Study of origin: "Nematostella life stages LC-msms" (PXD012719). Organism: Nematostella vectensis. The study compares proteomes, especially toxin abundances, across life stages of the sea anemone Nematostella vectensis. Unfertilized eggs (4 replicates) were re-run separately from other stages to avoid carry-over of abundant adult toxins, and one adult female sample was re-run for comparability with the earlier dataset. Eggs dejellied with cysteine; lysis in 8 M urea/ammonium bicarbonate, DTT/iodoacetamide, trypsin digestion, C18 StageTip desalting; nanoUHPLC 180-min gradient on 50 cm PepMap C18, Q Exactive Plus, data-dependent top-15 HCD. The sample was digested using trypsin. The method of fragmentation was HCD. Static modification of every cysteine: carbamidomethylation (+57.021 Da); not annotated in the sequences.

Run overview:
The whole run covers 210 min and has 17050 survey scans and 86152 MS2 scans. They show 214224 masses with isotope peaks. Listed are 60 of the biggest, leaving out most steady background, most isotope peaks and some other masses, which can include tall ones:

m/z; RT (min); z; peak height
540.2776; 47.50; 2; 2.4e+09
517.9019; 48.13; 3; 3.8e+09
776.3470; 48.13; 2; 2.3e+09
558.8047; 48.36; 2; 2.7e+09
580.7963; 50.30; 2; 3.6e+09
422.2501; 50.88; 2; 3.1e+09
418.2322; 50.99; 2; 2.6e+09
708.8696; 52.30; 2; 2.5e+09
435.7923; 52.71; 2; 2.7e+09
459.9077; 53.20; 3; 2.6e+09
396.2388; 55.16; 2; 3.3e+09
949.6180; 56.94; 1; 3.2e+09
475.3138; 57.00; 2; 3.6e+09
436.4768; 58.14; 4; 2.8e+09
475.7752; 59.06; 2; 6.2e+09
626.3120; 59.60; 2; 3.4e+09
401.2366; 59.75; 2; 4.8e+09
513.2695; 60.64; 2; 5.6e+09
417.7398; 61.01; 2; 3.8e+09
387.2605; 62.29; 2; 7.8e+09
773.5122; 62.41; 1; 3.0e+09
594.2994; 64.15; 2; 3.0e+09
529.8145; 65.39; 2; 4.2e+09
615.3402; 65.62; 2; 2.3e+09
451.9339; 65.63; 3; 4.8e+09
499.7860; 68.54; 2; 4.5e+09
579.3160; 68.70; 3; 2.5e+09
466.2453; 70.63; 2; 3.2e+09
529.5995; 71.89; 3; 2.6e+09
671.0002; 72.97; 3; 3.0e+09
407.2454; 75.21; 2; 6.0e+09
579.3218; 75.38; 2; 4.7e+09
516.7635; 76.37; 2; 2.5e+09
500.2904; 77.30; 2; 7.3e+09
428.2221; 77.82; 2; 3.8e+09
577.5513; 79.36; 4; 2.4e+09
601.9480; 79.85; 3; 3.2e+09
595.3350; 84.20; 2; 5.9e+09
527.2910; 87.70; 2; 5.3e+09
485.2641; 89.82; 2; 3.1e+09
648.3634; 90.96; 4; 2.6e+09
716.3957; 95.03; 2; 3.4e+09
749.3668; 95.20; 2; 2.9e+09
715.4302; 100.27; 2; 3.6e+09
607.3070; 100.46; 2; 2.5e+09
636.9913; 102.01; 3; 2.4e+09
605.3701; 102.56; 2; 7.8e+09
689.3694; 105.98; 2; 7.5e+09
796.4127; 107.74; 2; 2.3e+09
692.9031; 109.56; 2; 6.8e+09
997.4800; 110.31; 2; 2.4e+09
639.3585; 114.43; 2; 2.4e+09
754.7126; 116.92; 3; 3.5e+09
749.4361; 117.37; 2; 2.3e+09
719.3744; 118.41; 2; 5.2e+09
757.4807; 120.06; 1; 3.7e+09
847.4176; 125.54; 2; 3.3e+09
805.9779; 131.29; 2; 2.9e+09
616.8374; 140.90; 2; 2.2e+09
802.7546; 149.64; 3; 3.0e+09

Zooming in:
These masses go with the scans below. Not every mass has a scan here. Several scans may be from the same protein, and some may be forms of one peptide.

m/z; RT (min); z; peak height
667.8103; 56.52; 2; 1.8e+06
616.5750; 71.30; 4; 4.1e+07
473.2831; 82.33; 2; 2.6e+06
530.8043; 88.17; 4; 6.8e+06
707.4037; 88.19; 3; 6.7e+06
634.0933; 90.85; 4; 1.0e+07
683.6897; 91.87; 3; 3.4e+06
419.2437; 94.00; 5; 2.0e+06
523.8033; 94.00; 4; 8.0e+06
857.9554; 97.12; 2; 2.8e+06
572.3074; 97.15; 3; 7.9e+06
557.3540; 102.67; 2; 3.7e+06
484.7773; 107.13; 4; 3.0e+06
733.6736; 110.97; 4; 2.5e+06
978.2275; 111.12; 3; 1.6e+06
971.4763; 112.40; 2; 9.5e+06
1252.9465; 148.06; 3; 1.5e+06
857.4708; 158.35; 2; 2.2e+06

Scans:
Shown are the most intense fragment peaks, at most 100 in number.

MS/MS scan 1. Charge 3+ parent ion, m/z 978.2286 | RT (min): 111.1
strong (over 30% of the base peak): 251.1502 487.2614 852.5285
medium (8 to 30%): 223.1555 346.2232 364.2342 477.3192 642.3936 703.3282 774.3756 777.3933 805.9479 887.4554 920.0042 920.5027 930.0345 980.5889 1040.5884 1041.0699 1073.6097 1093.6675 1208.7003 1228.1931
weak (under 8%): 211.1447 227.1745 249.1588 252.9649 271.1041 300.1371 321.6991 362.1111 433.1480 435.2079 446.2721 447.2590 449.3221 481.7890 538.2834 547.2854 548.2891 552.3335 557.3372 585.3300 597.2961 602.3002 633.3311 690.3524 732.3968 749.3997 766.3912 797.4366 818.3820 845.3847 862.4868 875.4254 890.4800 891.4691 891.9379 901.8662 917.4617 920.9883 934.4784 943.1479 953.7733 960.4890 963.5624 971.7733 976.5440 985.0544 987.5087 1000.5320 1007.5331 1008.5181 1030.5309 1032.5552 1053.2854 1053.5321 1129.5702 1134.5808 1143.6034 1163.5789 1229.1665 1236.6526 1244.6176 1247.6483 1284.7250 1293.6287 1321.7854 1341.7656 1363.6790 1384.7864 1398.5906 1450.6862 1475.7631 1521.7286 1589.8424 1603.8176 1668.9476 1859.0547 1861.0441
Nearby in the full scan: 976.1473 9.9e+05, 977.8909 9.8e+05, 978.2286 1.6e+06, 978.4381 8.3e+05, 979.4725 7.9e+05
Proposed peptides:
* HLILPEKNQPPTELLDLQPLPVSALR with an M+1 precursor: 90%
Protein: U5 small nuclear ribonucleoprotein 200 kDa helicase (NEMVEDRAFT_v1g158557, A7RH22)
Marked peaks:
  852.5285 y8+
  251.1502 b2+
  477.3192 b4+
  364.2342 b3+
  980.5889 y9+
  1208.7003 y11+
  642.3936 y6+
  223.1555 a2+
  920.5027 b16++ 13C
  346.2232 b3-H2O+
  1073.6097 b9+
  930.0345 y17++
  1093.6675 y10+
  920.0042 b16++
  805.9479 b14++
  1228.1931 y22++
  1321.7854 y12+
  963.5624 y9-NH3+
  862.4868 b15++
  976.5440 b17++
  985.0544 y18-H2O++
  1859.0547 y17+
  749.3997 b13++
  449.3221 a4+
  321.6991 y6++
  597.2961 int. PEKNQ
  446.2721 y4+
  797.4366 b14-NH3++
  538.2834 int. PPTEL
  1284.7250 y23++
  481.7890 y9-H2O++
  211.1447 int. LP
  227.1745 int. LI

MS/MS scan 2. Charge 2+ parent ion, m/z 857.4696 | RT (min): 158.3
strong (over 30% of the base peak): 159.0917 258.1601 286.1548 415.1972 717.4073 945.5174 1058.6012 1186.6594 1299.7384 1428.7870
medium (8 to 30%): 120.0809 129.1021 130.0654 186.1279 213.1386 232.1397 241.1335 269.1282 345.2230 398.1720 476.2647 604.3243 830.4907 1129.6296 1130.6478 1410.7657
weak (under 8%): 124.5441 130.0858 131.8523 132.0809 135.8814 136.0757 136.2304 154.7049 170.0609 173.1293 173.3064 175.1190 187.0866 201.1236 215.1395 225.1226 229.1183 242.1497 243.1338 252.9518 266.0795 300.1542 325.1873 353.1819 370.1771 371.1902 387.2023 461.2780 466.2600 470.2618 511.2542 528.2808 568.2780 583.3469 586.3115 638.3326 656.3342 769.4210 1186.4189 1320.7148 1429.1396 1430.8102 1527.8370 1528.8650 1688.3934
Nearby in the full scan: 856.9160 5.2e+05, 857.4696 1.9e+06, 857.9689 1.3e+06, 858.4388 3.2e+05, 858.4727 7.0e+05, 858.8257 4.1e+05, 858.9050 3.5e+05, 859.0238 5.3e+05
Proposed peptides:
* WVELGALDILQMLGR: 99%
Protein: U5 small nuclear ribonucleoprotein 200 kDa helicase (NEMVEDRAFT_v1g158557, A7RH22)
Marked peaks:
  258.1601 a2+
  1186.6594 y11+
  1428.7870 y13+
  286.1548 b2+
  415.1972 b3+
  945.5174 y8+
  1058.6012 y9+
  1299.7384 y12+
  159.0917 immonium W
  717.4073 y6+
  830.4907 y7+
  1129.6296 y10+
  232.1397 y2+
  604.3243 y5+
  476.2647 y4+
  345.2230 y3+
  1410.7657 y13-H2O+
  215.1395 int. EL-CO
  225.1226 int. EL-H2O
  470.2618 int. DILQ
  175.1190 y1+
  371.1902 int. ELGA
  229.1183 int. VE
  387.2023 a3+
  201.1236 int. VE-CO
  300.1542 int. ELG
  528.2808 b4+
  769.4210 b7+
  656.3342 b6+
  638.3326 b6-H2O+
  242.1497 int. LQ
  243.1338 int. EL

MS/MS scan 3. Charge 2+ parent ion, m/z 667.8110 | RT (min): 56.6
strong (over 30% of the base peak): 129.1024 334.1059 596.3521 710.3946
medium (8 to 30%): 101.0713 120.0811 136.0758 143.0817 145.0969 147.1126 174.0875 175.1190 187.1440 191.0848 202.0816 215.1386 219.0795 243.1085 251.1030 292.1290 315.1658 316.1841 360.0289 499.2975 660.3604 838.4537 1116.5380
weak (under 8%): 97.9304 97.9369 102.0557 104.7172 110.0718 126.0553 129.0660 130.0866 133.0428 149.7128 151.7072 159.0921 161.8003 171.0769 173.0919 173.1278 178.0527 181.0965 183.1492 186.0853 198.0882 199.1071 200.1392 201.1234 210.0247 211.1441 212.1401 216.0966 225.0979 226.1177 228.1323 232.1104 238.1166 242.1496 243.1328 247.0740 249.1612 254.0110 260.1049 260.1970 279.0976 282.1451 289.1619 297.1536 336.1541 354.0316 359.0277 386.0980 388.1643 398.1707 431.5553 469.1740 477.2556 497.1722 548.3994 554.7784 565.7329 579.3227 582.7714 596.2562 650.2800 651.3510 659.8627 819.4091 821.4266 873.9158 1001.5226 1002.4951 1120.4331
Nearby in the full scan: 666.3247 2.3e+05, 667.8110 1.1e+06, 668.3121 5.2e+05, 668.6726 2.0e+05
Proposed peptides:
* SMDYQNPPINR: 99%
Protein: Crk-like protein (NEMVEDRAFT_v1g233027, A7SCW1)
Marked peaks:
  596.3521 y5+
  710.3946 y6+
  334.1059 b3+
  136.0758 immonium Y
  191.0848 a2+
  175.1190 y1+
  219.0795 b2+
  499.2975 y4+
  838.4537 y7+
  101.0713 immonium Q
  1116.5380 y9+
  289.1619 y2+
  1001.5226 y8+
  469.1740 a4+
  579.3227 y5-NH3+
  821.4266 y7-NH3+
  497.1722 b4+

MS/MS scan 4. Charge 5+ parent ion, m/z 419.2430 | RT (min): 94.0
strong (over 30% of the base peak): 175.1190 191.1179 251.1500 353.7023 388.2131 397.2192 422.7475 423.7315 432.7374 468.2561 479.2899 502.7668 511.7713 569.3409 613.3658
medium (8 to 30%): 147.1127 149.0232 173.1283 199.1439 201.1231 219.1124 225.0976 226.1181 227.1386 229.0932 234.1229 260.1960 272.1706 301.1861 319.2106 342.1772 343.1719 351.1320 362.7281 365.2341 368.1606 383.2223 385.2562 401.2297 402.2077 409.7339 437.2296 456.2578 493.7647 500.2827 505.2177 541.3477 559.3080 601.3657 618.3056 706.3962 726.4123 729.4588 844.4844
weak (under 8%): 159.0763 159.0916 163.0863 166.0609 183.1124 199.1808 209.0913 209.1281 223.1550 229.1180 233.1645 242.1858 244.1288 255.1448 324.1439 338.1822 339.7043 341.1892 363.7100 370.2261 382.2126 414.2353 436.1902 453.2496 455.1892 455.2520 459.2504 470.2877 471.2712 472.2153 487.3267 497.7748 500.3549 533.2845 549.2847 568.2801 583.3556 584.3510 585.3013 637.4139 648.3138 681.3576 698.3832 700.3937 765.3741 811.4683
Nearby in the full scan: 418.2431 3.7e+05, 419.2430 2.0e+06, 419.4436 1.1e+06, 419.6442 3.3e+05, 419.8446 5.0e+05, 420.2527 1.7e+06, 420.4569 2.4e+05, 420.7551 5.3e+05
Proposed peptides:
* RADLIHSAASLLDKNNLLK: 99%
Protein: U5 small nuclear ribonucleoprotein 200 kDa helicase (NEMVEDRAFT_v1g158557, A7RH22)
Marked peaks:
  502.7668 b10-H2O++
  468.2561 b9++
  397.2192 b7++
  423.7315 b8-H2O++
  432.7374 b8++
  479.2899 y8++
  569.3409 b5+
  353.7023 b6++
  251.1500 int. IH
  422.7475 y7++
  388.2131 b7-H2O++
  511.7713 b10++
  147.1127 y1+
  601.3657 y5+
  365.2341 y6++
  260.1960 y2+
  456.2578 b4+
  343.1719 b3+
  844.4844 y7+
  729.4588 y6+
  706.3962 b6+
  201.1231 int. SL
  225.0976 int. HS
  173.1283 int. SL-CO
  342.1772 int. NNL
  559.3080 b11-H2O++
  301.1861 y5++
  541.3477 a5+
  229.0932 int. NN
  459.2504 b9-H2O++
  455.2520 b13+++
  159.0763 int. SA
  183.1124 int. SL-H2O
  414.2353 y7-NH3++
  244.1288 int. DK
  338.1822 int. IHS
  223.1550 int. IH-CO
  229.1180 int. DL
  487.3267 y4+
  470.2877 y8-H2O++
  163.0863 b3-H2O++
  472.2153 int. DKNN
  242.1858 y2-H2O+

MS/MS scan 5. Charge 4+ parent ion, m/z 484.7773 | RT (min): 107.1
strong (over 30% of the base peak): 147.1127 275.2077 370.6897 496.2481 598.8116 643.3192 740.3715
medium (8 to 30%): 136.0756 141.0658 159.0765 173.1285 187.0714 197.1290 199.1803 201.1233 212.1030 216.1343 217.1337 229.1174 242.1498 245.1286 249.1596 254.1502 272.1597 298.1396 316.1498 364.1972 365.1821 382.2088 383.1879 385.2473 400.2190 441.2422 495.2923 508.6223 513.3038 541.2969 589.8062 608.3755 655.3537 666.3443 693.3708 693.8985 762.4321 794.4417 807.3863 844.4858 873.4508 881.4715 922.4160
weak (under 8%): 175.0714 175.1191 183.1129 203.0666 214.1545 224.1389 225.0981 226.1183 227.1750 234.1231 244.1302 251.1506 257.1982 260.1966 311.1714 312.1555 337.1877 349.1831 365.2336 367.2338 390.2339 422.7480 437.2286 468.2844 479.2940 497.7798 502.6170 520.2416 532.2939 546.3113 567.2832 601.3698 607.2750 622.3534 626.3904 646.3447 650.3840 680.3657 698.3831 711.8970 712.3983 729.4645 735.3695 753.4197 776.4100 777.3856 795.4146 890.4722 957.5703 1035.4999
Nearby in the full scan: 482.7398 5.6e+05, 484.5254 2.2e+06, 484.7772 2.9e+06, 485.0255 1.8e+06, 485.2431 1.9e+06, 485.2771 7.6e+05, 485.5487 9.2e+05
Compared with scan 4, this peptide measures about 156.10 Da lighter. Shared peaks include that scan's y1+, y2+, y5+, y6+, y6++, y7+, y7++ and y8++. Moved by the same mass: scan 4's b3+ to 187.0714 (b2+ here).
Proposed peptides:
* ADLIHSAASLLDKNNLLK: 90%
Protein: U5 small nuclear ribonucleoprotein 200 kDa helicase (NEMVEDRAFT_v1g158557, A7RH22)
Marked peaks:
  147.1127 y1+
  159.0765 a2+
  508.6223 y14+++
  844.4858 y7+
  693.8985 y13++
  187.0714 b2+
  762.4321 y14++
  272.1597 a3+
  601.3698 y5+
  957.5703 y8+
  260.1966 y2+
  729.4645 y6+
  753.4197 y14-H2O++
  546.3113 y15+++
  479.2940 y8++
  365.2336 y6++
  622.3534 y17+++
  650.3840 y12++
  422.7480 y7++
Probably co-isolated: QLSAILLDSLSKFEDKK/4 at m/z 484.53, with b2+ 242.1498, y2+ 275.2077, y3+ 390.2339, b4+ 400.2190, b5+ 513.3038, b6+ 626.3904, y5+ 666.3443, y6+ 794.4417, y7+ 881.4715

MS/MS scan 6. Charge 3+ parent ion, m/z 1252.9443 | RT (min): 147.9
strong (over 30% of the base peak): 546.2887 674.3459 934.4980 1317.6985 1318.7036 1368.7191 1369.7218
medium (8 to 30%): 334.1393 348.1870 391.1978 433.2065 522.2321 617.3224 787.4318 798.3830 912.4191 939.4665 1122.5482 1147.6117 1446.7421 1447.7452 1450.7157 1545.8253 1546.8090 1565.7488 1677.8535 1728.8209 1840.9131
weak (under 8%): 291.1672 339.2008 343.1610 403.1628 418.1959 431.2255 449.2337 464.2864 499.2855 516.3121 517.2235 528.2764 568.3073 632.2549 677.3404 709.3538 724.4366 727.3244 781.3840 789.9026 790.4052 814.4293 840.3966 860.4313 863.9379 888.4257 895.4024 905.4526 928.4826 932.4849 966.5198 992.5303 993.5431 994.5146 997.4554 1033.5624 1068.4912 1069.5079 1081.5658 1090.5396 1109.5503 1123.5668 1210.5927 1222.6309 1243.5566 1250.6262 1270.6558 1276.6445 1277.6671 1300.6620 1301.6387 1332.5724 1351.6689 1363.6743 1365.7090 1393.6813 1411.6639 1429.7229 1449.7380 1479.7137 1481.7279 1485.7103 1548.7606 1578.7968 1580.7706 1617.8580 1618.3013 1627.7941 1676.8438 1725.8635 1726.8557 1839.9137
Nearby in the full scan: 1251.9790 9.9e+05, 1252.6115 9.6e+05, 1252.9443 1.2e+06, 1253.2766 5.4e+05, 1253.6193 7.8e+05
Proposed peptides:
* DKFPYFNPIQTQVFSTLYDSSENVFIGAPTGSGK with an M+2 precursor: 98%
Protein: U5 small nuclear ribonucleoprotein 200 kDa helicase (NEMVEDRAFT_v1g158557, A7RH22)
Marked peaks:
  546.2887 y6+
  674.3459 y8+
  934.4980 y10+
  787.4318 y9+
  617.3224 y7+
  1728.8209 y17+
  1565.7488 y16+
  348.1870 y4+
  912.4191 b7+
  1147.6117 y12+
  1450.7157 y15+
  522.2321 int. PYFN
  391.1978 b3+
  798.3830 b6+
  1122.5482 b9+
  1250.6262 b10+
  528.2764 y6-H2O+
  1363.6743 y14+
  1578.7968 b13+
  1033.5624 y11+
  1726.8557 b14+ 13C
  1276.6445 y13+
  790.4052 b13++ 13C
  1479.7137 b12+
  895.4024 b7-NH3+
  449.2337 y5+
  339.2008 int. PIQ
  1351.6689 b11+
  789.9026 b13++
  343.1610 int. ENV
  1725.8635 b14+
  568.3073 int. PIQTQ
  431.2255 y5-H2O+
  291.1672 y3+
  781.3840 b13-NH3++
  1222.6309 a10+

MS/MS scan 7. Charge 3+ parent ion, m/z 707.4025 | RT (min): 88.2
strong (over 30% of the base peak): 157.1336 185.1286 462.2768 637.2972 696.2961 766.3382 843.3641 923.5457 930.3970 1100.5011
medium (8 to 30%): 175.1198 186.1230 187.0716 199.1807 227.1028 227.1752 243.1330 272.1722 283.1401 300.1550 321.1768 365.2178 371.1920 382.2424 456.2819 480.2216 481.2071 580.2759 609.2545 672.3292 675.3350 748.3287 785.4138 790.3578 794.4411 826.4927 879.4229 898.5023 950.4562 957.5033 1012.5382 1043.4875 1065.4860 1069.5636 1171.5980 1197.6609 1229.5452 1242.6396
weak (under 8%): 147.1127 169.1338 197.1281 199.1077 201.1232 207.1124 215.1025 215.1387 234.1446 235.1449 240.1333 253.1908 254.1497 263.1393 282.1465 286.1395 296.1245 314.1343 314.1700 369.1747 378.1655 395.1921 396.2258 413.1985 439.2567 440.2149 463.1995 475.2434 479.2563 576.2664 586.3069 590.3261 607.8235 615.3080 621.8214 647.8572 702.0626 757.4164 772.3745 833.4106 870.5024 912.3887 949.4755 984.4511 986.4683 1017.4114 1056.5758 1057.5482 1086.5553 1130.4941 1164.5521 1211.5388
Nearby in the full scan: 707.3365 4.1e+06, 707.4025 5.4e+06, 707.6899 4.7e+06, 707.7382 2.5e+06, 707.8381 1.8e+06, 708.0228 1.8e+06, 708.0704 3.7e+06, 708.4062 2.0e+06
Proposed peptides:
* RVETEGILNGKPPGVWLVR: 99%
Protein: Crk-like protein (NEMVEDRAFT_v1g233027, A7SCW1)
Marked peaks:
  923.5457 y8+
  462.2768 y8++
  785.4138 b7+
  898.5023 b8+
  1197.6609 b11+
  826.4927 y7+
  1069.5636 b10+
  672.3292 b6+
  1012.5382 b9+
  175.1198 y1+
  365.2178 y6++
  647.8572 b12++
  615.3080 b5+
  590.3261 b11-H2O++
  757.4164 a7+
  870.5024 a8+
Probably co-isolated: GKPVPESVYVDAIEGVCSSK/3 at m/z 707.68, with y1+ 147.1127, b2+ 186.1230, y2+ 234.1446, y3+ 321.1768, b4+ 382.2424, y4+ 481.2071, y5+ 580.2759, y6+ 637.2972, y7+ 766.3382, b8+ 794.4411, y8+ 879.4229, y9+ 950.4562, b9+ 957.5033, b10+ 1056.5758, y10+ 1065.4860, y11+ 1164.5521, b11+ 1171.5980, b12+ 1242.6396

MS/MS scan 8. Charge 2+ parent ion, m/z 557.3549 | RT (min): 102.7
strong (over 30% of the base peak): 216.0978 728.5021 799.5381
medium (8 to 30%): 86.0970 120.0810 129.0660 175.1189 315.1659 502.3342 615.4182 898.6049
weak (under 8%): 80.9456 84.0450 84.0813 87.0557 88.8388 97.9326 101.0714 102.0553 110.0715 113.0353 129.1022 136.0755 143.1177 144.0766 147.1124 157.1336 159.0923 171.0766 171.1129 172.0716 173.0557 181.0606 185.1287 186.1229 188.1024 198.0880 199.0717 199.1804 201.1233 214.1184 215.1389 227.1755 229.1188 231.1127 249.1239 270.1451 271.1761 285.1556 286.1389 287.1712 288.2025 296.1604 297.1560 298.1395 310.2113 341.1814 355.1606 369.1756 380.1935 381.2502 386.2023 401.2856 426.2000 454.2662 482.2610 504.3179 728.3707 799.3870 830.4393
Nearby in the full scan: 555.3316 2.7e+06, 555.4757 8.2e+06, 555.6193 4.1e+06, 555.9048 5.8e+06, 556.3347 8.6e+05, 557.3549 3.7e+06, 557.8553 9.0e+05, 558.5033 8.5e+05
Proposed peptides:
* TNVALLTILR: 99%
Protein: U5 small nuclear ribonucleoprotein 200 kDa helicase (NEMVEDRAFT_v1g158557, A7RH22)
Marked peaks:
  216.0978 b2+
  799.5381 y7+
  728.5021 y6+
  86.0970 immonium L/I
  615.4182 y5+
  315.1659 b3+
  898.6049 y8+
  502.3342 y4+
  175.1189 y1+
  199.0717 b2-NH3+
  188.1024 a2+
  186.1229 int. NV-CO
  386.2023 b4+
  369.1756 b4-NH3+
  401.2856 y3+
  198.0880 b2-H2O+
  87.0557 immonium N
  298.1395 b3-NH3+
  297.1560 b3-H2O+
  287.1712 a3+
  271.1761 y2-NH3+
  288.2025 y2+
  171.1129 int. VA
  157.1336 int. AL-CO
  285.1556 int. NVA
  214.1184 int. NV
  482.2610 b5-NH3+
  199.1804 int. LL-CO
  215.1389 int. LT
  143.1177 int. VA-CO
  227.1755 int. LL
  185.1287 int. AL

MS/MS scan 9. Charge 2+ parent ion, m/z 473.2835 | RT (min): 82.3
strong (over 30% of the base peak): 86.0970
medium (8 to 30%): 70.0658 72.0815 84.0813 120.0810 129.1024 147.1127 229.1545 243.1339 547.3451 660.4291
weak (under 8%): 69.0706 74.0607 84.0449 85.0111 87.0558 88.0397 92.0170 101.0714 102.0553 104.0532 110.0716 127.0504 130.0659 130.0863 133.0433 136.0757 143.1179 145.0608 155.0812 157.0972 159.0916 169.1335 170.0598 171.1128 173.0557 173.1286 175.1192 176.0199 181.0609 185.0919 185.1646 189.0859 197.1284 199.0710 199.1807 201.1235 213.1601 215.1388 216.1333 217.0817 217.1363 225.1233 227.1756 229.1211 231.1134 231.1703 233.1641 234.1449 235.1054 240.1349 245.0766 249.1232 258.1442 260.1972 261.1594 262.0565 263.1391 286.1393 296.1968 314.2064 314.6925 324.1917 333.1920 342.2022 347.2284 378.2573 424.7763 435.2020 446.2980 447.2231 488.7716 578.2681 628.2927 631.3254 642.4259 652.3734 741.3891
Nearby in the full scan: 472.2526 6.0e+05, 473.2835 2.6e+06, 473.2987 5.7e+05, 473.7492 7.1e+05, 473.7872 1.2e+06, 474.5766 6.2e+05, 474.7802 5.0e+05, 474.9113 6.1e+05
Proposed peptides:
* GDILTVISK: 99%
Protein: Crk-like protein (NEMVEDRAFT_v1g233027, A7SCW1)
Marked peaks:
  86.0970 immonium L/I
  72.0815 immonium V
  129.1024 y1-H2O+
  84.0813 immonium K-NH3
  547.3451 y5+
  147.1127 y1+
  660.4291 y6+
  215.1388 y4-NH3++
  234.1449 y2+
  286.1393 b3+
  201.1235 int. TV
  130.0863 y1-NH3+
  74.0607 immonium T
  347.2284 y3+
  296.1968 int. LTV-H2O
  199.1807 int. IL-CO
  173.0557 b2+
  173.1286 int. TV-CO
  88.0397 immonium D
  258.1442 a3+
  446.2980 y4+
  145.0608 a2+
  314.2064 int. LTV
  227.1756 int. IL
  185.1646 int. VI-CO
  213.1601 int. VI
  216.1333 y2-H2O+
  342.2022 int. DIL
  378.2573 y7-H2O++

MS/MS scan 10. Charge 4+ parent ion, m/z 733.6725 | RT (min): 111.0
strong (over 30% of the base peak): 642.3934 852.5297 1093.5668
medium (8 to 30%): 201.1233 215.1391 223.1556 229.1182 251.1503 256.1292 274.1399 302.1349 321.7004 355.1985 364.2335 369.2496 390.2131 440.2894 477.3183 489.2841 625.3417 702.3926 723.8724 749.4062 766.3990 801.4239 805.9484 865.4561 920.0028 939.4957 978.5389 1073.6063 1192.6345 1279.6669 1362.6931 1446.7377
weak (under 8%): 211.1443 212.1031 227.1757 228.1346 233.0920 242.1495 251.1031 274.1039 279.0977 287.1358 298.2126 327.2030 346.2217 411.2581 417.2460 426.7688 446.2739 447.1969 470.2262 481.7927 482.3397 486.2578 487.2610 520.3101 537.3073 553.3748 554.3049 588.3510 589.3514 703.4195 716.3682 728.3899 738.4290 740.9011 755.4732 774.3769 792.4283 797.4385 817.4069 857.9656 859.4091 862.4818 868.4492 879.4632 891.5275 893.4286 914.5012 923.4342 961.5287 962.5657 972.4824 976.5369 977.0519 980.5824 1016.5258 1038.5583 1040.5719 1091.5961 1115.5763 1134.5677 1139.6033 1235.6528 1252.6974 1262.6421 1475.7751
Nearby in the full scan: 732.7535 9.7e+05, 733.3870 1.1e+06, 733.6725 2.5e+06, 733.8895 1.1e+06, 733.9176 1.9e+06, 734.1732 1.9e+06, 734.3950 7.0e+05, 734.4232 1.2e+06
Proposed peptides:
* HLILPEKNQPPTELLDLQPLPVSALR: 99%
Protein: U5 small nuclear ribonucleoprotein 200 kDa helicase (NEMVEDRAFT_v1g158557, A7RH22)
Marked peaks:
  852.5297 y8+
  642.3934 y6+
  920.0028 b16++
  251.1503 b2+
  477.3183 b4+
  749.4062 b13++
  805.9484 b14++
  321.7004 y6++
  364.2335 b3+
  355.1985 int. PEK
  1073.6063 b9+
  223.1556 a2+
  980.5824 y9+
  446.2739 y4+
  703.4195 b6+
  537.3073 b9++
  346.2217 b3-H2O+
  797.4385 b14-NH3++
  740.9011 b13-NH3++
  426.7688 y8++
  755.4732 y7+
  1040.5719 b18++
  481.7927 y9-H2O++
  862.4818 b15++
  976.5369 b17++

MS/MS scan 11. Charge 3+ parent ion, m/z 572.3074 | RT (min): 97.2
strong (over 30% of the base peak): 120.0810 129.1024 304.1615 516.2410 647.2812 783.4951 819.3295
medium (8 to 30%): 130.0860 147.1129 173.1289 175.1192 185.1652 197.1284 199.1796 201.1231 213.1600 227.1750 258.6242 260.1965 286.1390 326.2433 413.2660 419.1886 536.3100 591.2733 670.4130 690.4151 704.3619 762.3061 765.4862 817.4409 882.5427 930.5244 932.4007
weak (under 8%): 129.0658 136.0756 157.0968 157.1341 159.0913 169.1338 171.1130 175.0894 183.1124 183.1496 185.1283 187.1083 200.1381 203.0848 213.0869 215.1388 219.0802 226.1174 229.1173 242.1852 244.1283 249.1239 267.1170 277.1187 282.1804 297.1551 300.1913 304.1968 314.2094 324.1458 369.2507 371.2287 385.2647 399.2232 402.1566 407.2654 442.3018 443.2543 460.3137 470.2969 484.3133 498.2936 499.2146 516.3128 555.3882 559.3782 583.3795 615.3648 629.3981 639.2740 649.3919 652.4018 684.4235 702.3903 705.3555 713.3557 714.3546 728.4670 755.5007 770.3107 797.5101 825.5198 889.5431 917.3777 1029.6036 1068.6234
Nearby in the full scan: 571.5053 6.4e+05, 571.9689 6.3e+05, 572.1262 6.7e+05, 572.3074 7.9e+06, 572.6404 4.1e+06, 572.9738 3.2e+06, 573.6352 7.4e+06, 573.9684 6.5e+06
Proposed peptides:
* LKEIVSLLGDMPDER: 99%
Protein: U5 small nuclear ribonucleoprotein 200 kDa helicase (NEMVEDRAFT_v1g158557, A7RH22)
Marked peaks:
  304.1615 y2+
  516.2410 y4+
  819.3295 y7+
  647.2812 y5+
  783.4951 b7+
  175.1192 y1+
  213.1600 int. IV
  185.1652 int. IV-CO
  201.1231 int. SL
  258.6242 y4++
  670.4130 b6+
  762.3061 y6+
  199.1796 int. LL-CO
  286.1390 int. LGD
  173.1289 int. SL-CO
  227.1750 int. LL
  419.1886 y3+
  765.4862 b7-H2O+
  399.2232 int. LLGD
  499.2146 y4-NH3+
  583.3795 b5+
  371.2287 b3+
  242.1852 b2+
  1068.6234 b10+
  755.5007 a7+
  324.1458 y5++
  555.3882 a5+
  282.1804 int. IVS-H2O
  484.3133 b4+
  314.2094 int. SLL
  300.1913 int. IVS
  652.4018 b6-H2O+
  183.1124 int. SL-H2O
  213.0869 int. PD
  470.2969 int. KEIV
  187.1083 int. VS
  171.1130 int. LG

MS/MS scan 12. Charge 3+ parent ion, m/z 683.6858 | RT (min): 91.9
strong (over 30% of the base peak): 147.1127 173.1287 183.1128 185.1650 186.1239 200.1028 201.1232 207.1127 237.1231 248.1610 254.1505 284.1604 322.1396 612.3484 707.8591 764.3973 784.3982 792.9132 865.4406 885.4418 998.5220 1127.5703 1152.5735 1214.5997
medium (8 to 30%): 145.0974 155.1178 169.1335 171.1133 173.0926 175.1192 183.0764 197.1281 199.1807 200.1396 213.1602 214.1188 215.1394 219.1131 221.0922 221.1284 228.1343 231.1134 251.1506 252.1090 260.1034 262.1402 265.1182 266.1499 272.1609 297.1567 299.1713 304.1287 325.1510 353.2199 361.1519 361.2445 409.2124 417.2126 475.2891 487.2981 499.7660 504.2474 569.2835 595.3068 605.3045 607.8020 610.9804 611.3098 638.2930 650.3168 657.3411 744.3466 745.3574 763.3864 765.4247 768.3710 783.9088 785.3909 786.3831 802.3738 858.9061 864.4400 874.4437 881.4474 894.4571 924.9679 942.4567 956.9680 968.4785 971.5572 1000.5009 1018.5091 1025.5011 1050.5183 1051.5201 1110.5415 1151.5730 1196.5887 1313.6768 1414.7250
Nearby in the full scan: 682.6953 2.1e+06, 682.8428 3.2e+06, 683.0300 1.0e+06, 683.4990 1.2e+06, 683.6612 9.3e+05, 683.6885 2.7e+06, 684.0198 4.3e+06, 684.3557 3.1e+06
Proposed peptides:
* LSTYGLTVSELTGDHNLTK: 99%
Protein: U5 small nuclear ribonucleoprotein 200 kDa helicase (NEMVEDRAFT_v1g158557, A7RH22)
Marked peaks:
  1214.5997 y11+
  885.4418 y8+
  237.1231 int. TY-CO
  784.3982 y7+
  173.1287 a2+
  201.1232 b2+
  792.9132 y15++
  284.1604 b3-H2O+
  764.3973 y14++
  998.5220 y9+
  612.3484 y5+
  707.8591 y13++
  183.1128 b2-H2O+
  865.4406 y16-H2O++
  248.1610 y2+
  254.1505 int. GLT-H2O
  322.1396 int. TYG
  147.1127 y1+
  1127.5703 y10+
  607.8020 y11++
  1414.7250 y13+
  1051.5201 b10+
  272.1609 int. GLT
  1313.6768 y12+
  475.2891 y4+
  304.1287 int. TYG-H2O
  874.4437 y16++
  657.3411 y12++
  265.1182 int. TY
  197.1281 int. LT-H2O
  200.1396 int. NL-CO
  228.1343 int. NL
  968.4785 y18++
  215.1394 int. LT
  221.0922 int. YG
  252.1090 int. HN
  1196.5887 y11-H2O+
  499.7660 y9++
  1110.5415 y10-NH3+
  171.1133 int. GL
  783.9088 y15-H2O++
  924.9679 y17++
  504.2474 b5-H2O+
  361.2445 y3+

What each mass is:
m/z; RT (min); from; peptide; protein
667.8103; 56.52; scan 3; SMDYQNPPINR; Crk-like protein (A7SCW1)
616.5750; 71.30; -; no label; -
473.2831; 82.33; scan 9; GDILTVISK; Crk-like protein (A7SCW1)
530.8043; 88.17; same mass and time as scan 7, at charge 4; RVETEGILNGKPPGVWLVR; Crk-like protein (A7SCW1)
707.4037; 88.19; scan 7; RVETEGILNGKPPGVWLVR; Crk-like protein (A7SCW1)
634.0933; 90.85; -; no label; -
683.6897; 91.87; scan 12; LSTYGLTVSELTGDHNLTK; U5 small nuclear ribonucleoprotein 200 kDa helicase (A7RH22)
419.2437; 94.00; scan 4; RADLIHSAASLLDKNNLLK; U5 small nuclear ribonucleoprotein 200 kDa helicase (A7RH22)
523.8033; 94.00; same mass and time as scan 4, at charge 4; RADLIHSAASLLDKNNLLK; U5 small nuclear ribonucleoprotein 200 kDa helicase (A7RH22)
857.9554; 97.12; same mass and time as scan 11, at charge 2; LKEIVSLLGDMPDER; U5 small nuclear ribonucleoprotein 200 kDa helicase (A7RH22)
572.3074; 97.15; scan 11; LKEIVSLLGDMPDER; U5 small nuclear ribonucleoprotein 200 kDa helicase (A7RH22)
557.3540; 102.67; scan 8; TNVALLTILR; U5 small nuclear ribonucleoprotein 200 kDa helicase (A7RH22)
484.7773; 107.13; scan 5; ADLIHSAASLLDKNNLLK; U5 small nuclear ribonucleoprotein 200 kDa helicase (A7RH22)
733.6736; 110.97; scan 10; HLILPEKNQPPTELLDLQPLPVSALR; U5 small nuclear ribonucleoprotein 200 kDa helicase (A7RH22)
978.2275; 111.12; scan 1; HLILPEKNQPPTELLDLQPLPVSALR with an M+1 precursor; U5 small nuclear ribonucleoprotein 200 kDa helicase (A7RH22)
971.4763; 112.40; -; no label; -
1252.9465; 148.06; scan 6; DKFPYFNPIQTQVFSTLYDSSENVFIGAPTGSGK with an M+2 precursor; U5 small nuclear ribonucleoprotein 200 kDa helicase (A7RH22)
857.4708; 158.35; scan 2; WVELGALDILQMLGR; U5 small nuclear ribonucleoprotein 200 kDa helicase (A7RH22)

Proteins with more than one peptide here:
- Scans 1, 2, 4, 5, 6, 8, 10, 11 and 12: 8 peptides of U5 small nuclear ribonucleoprotein 200 kDa helicase (NEMVEDRAFT_v1g158557, A7RH22). These scans cover residues 153-167, 510-519, 559-577, 841-855, 953-971, 1288-1313 and 1323-1356 of its 2147 residues.
- Scans 3, 7 and 9: 3 peptides of Crk-like protein (NEMVEDRAFT_v1g233027, A7SCW1). These scans cover residues 16-34, 124-132 and 189-199 of its 275 residues.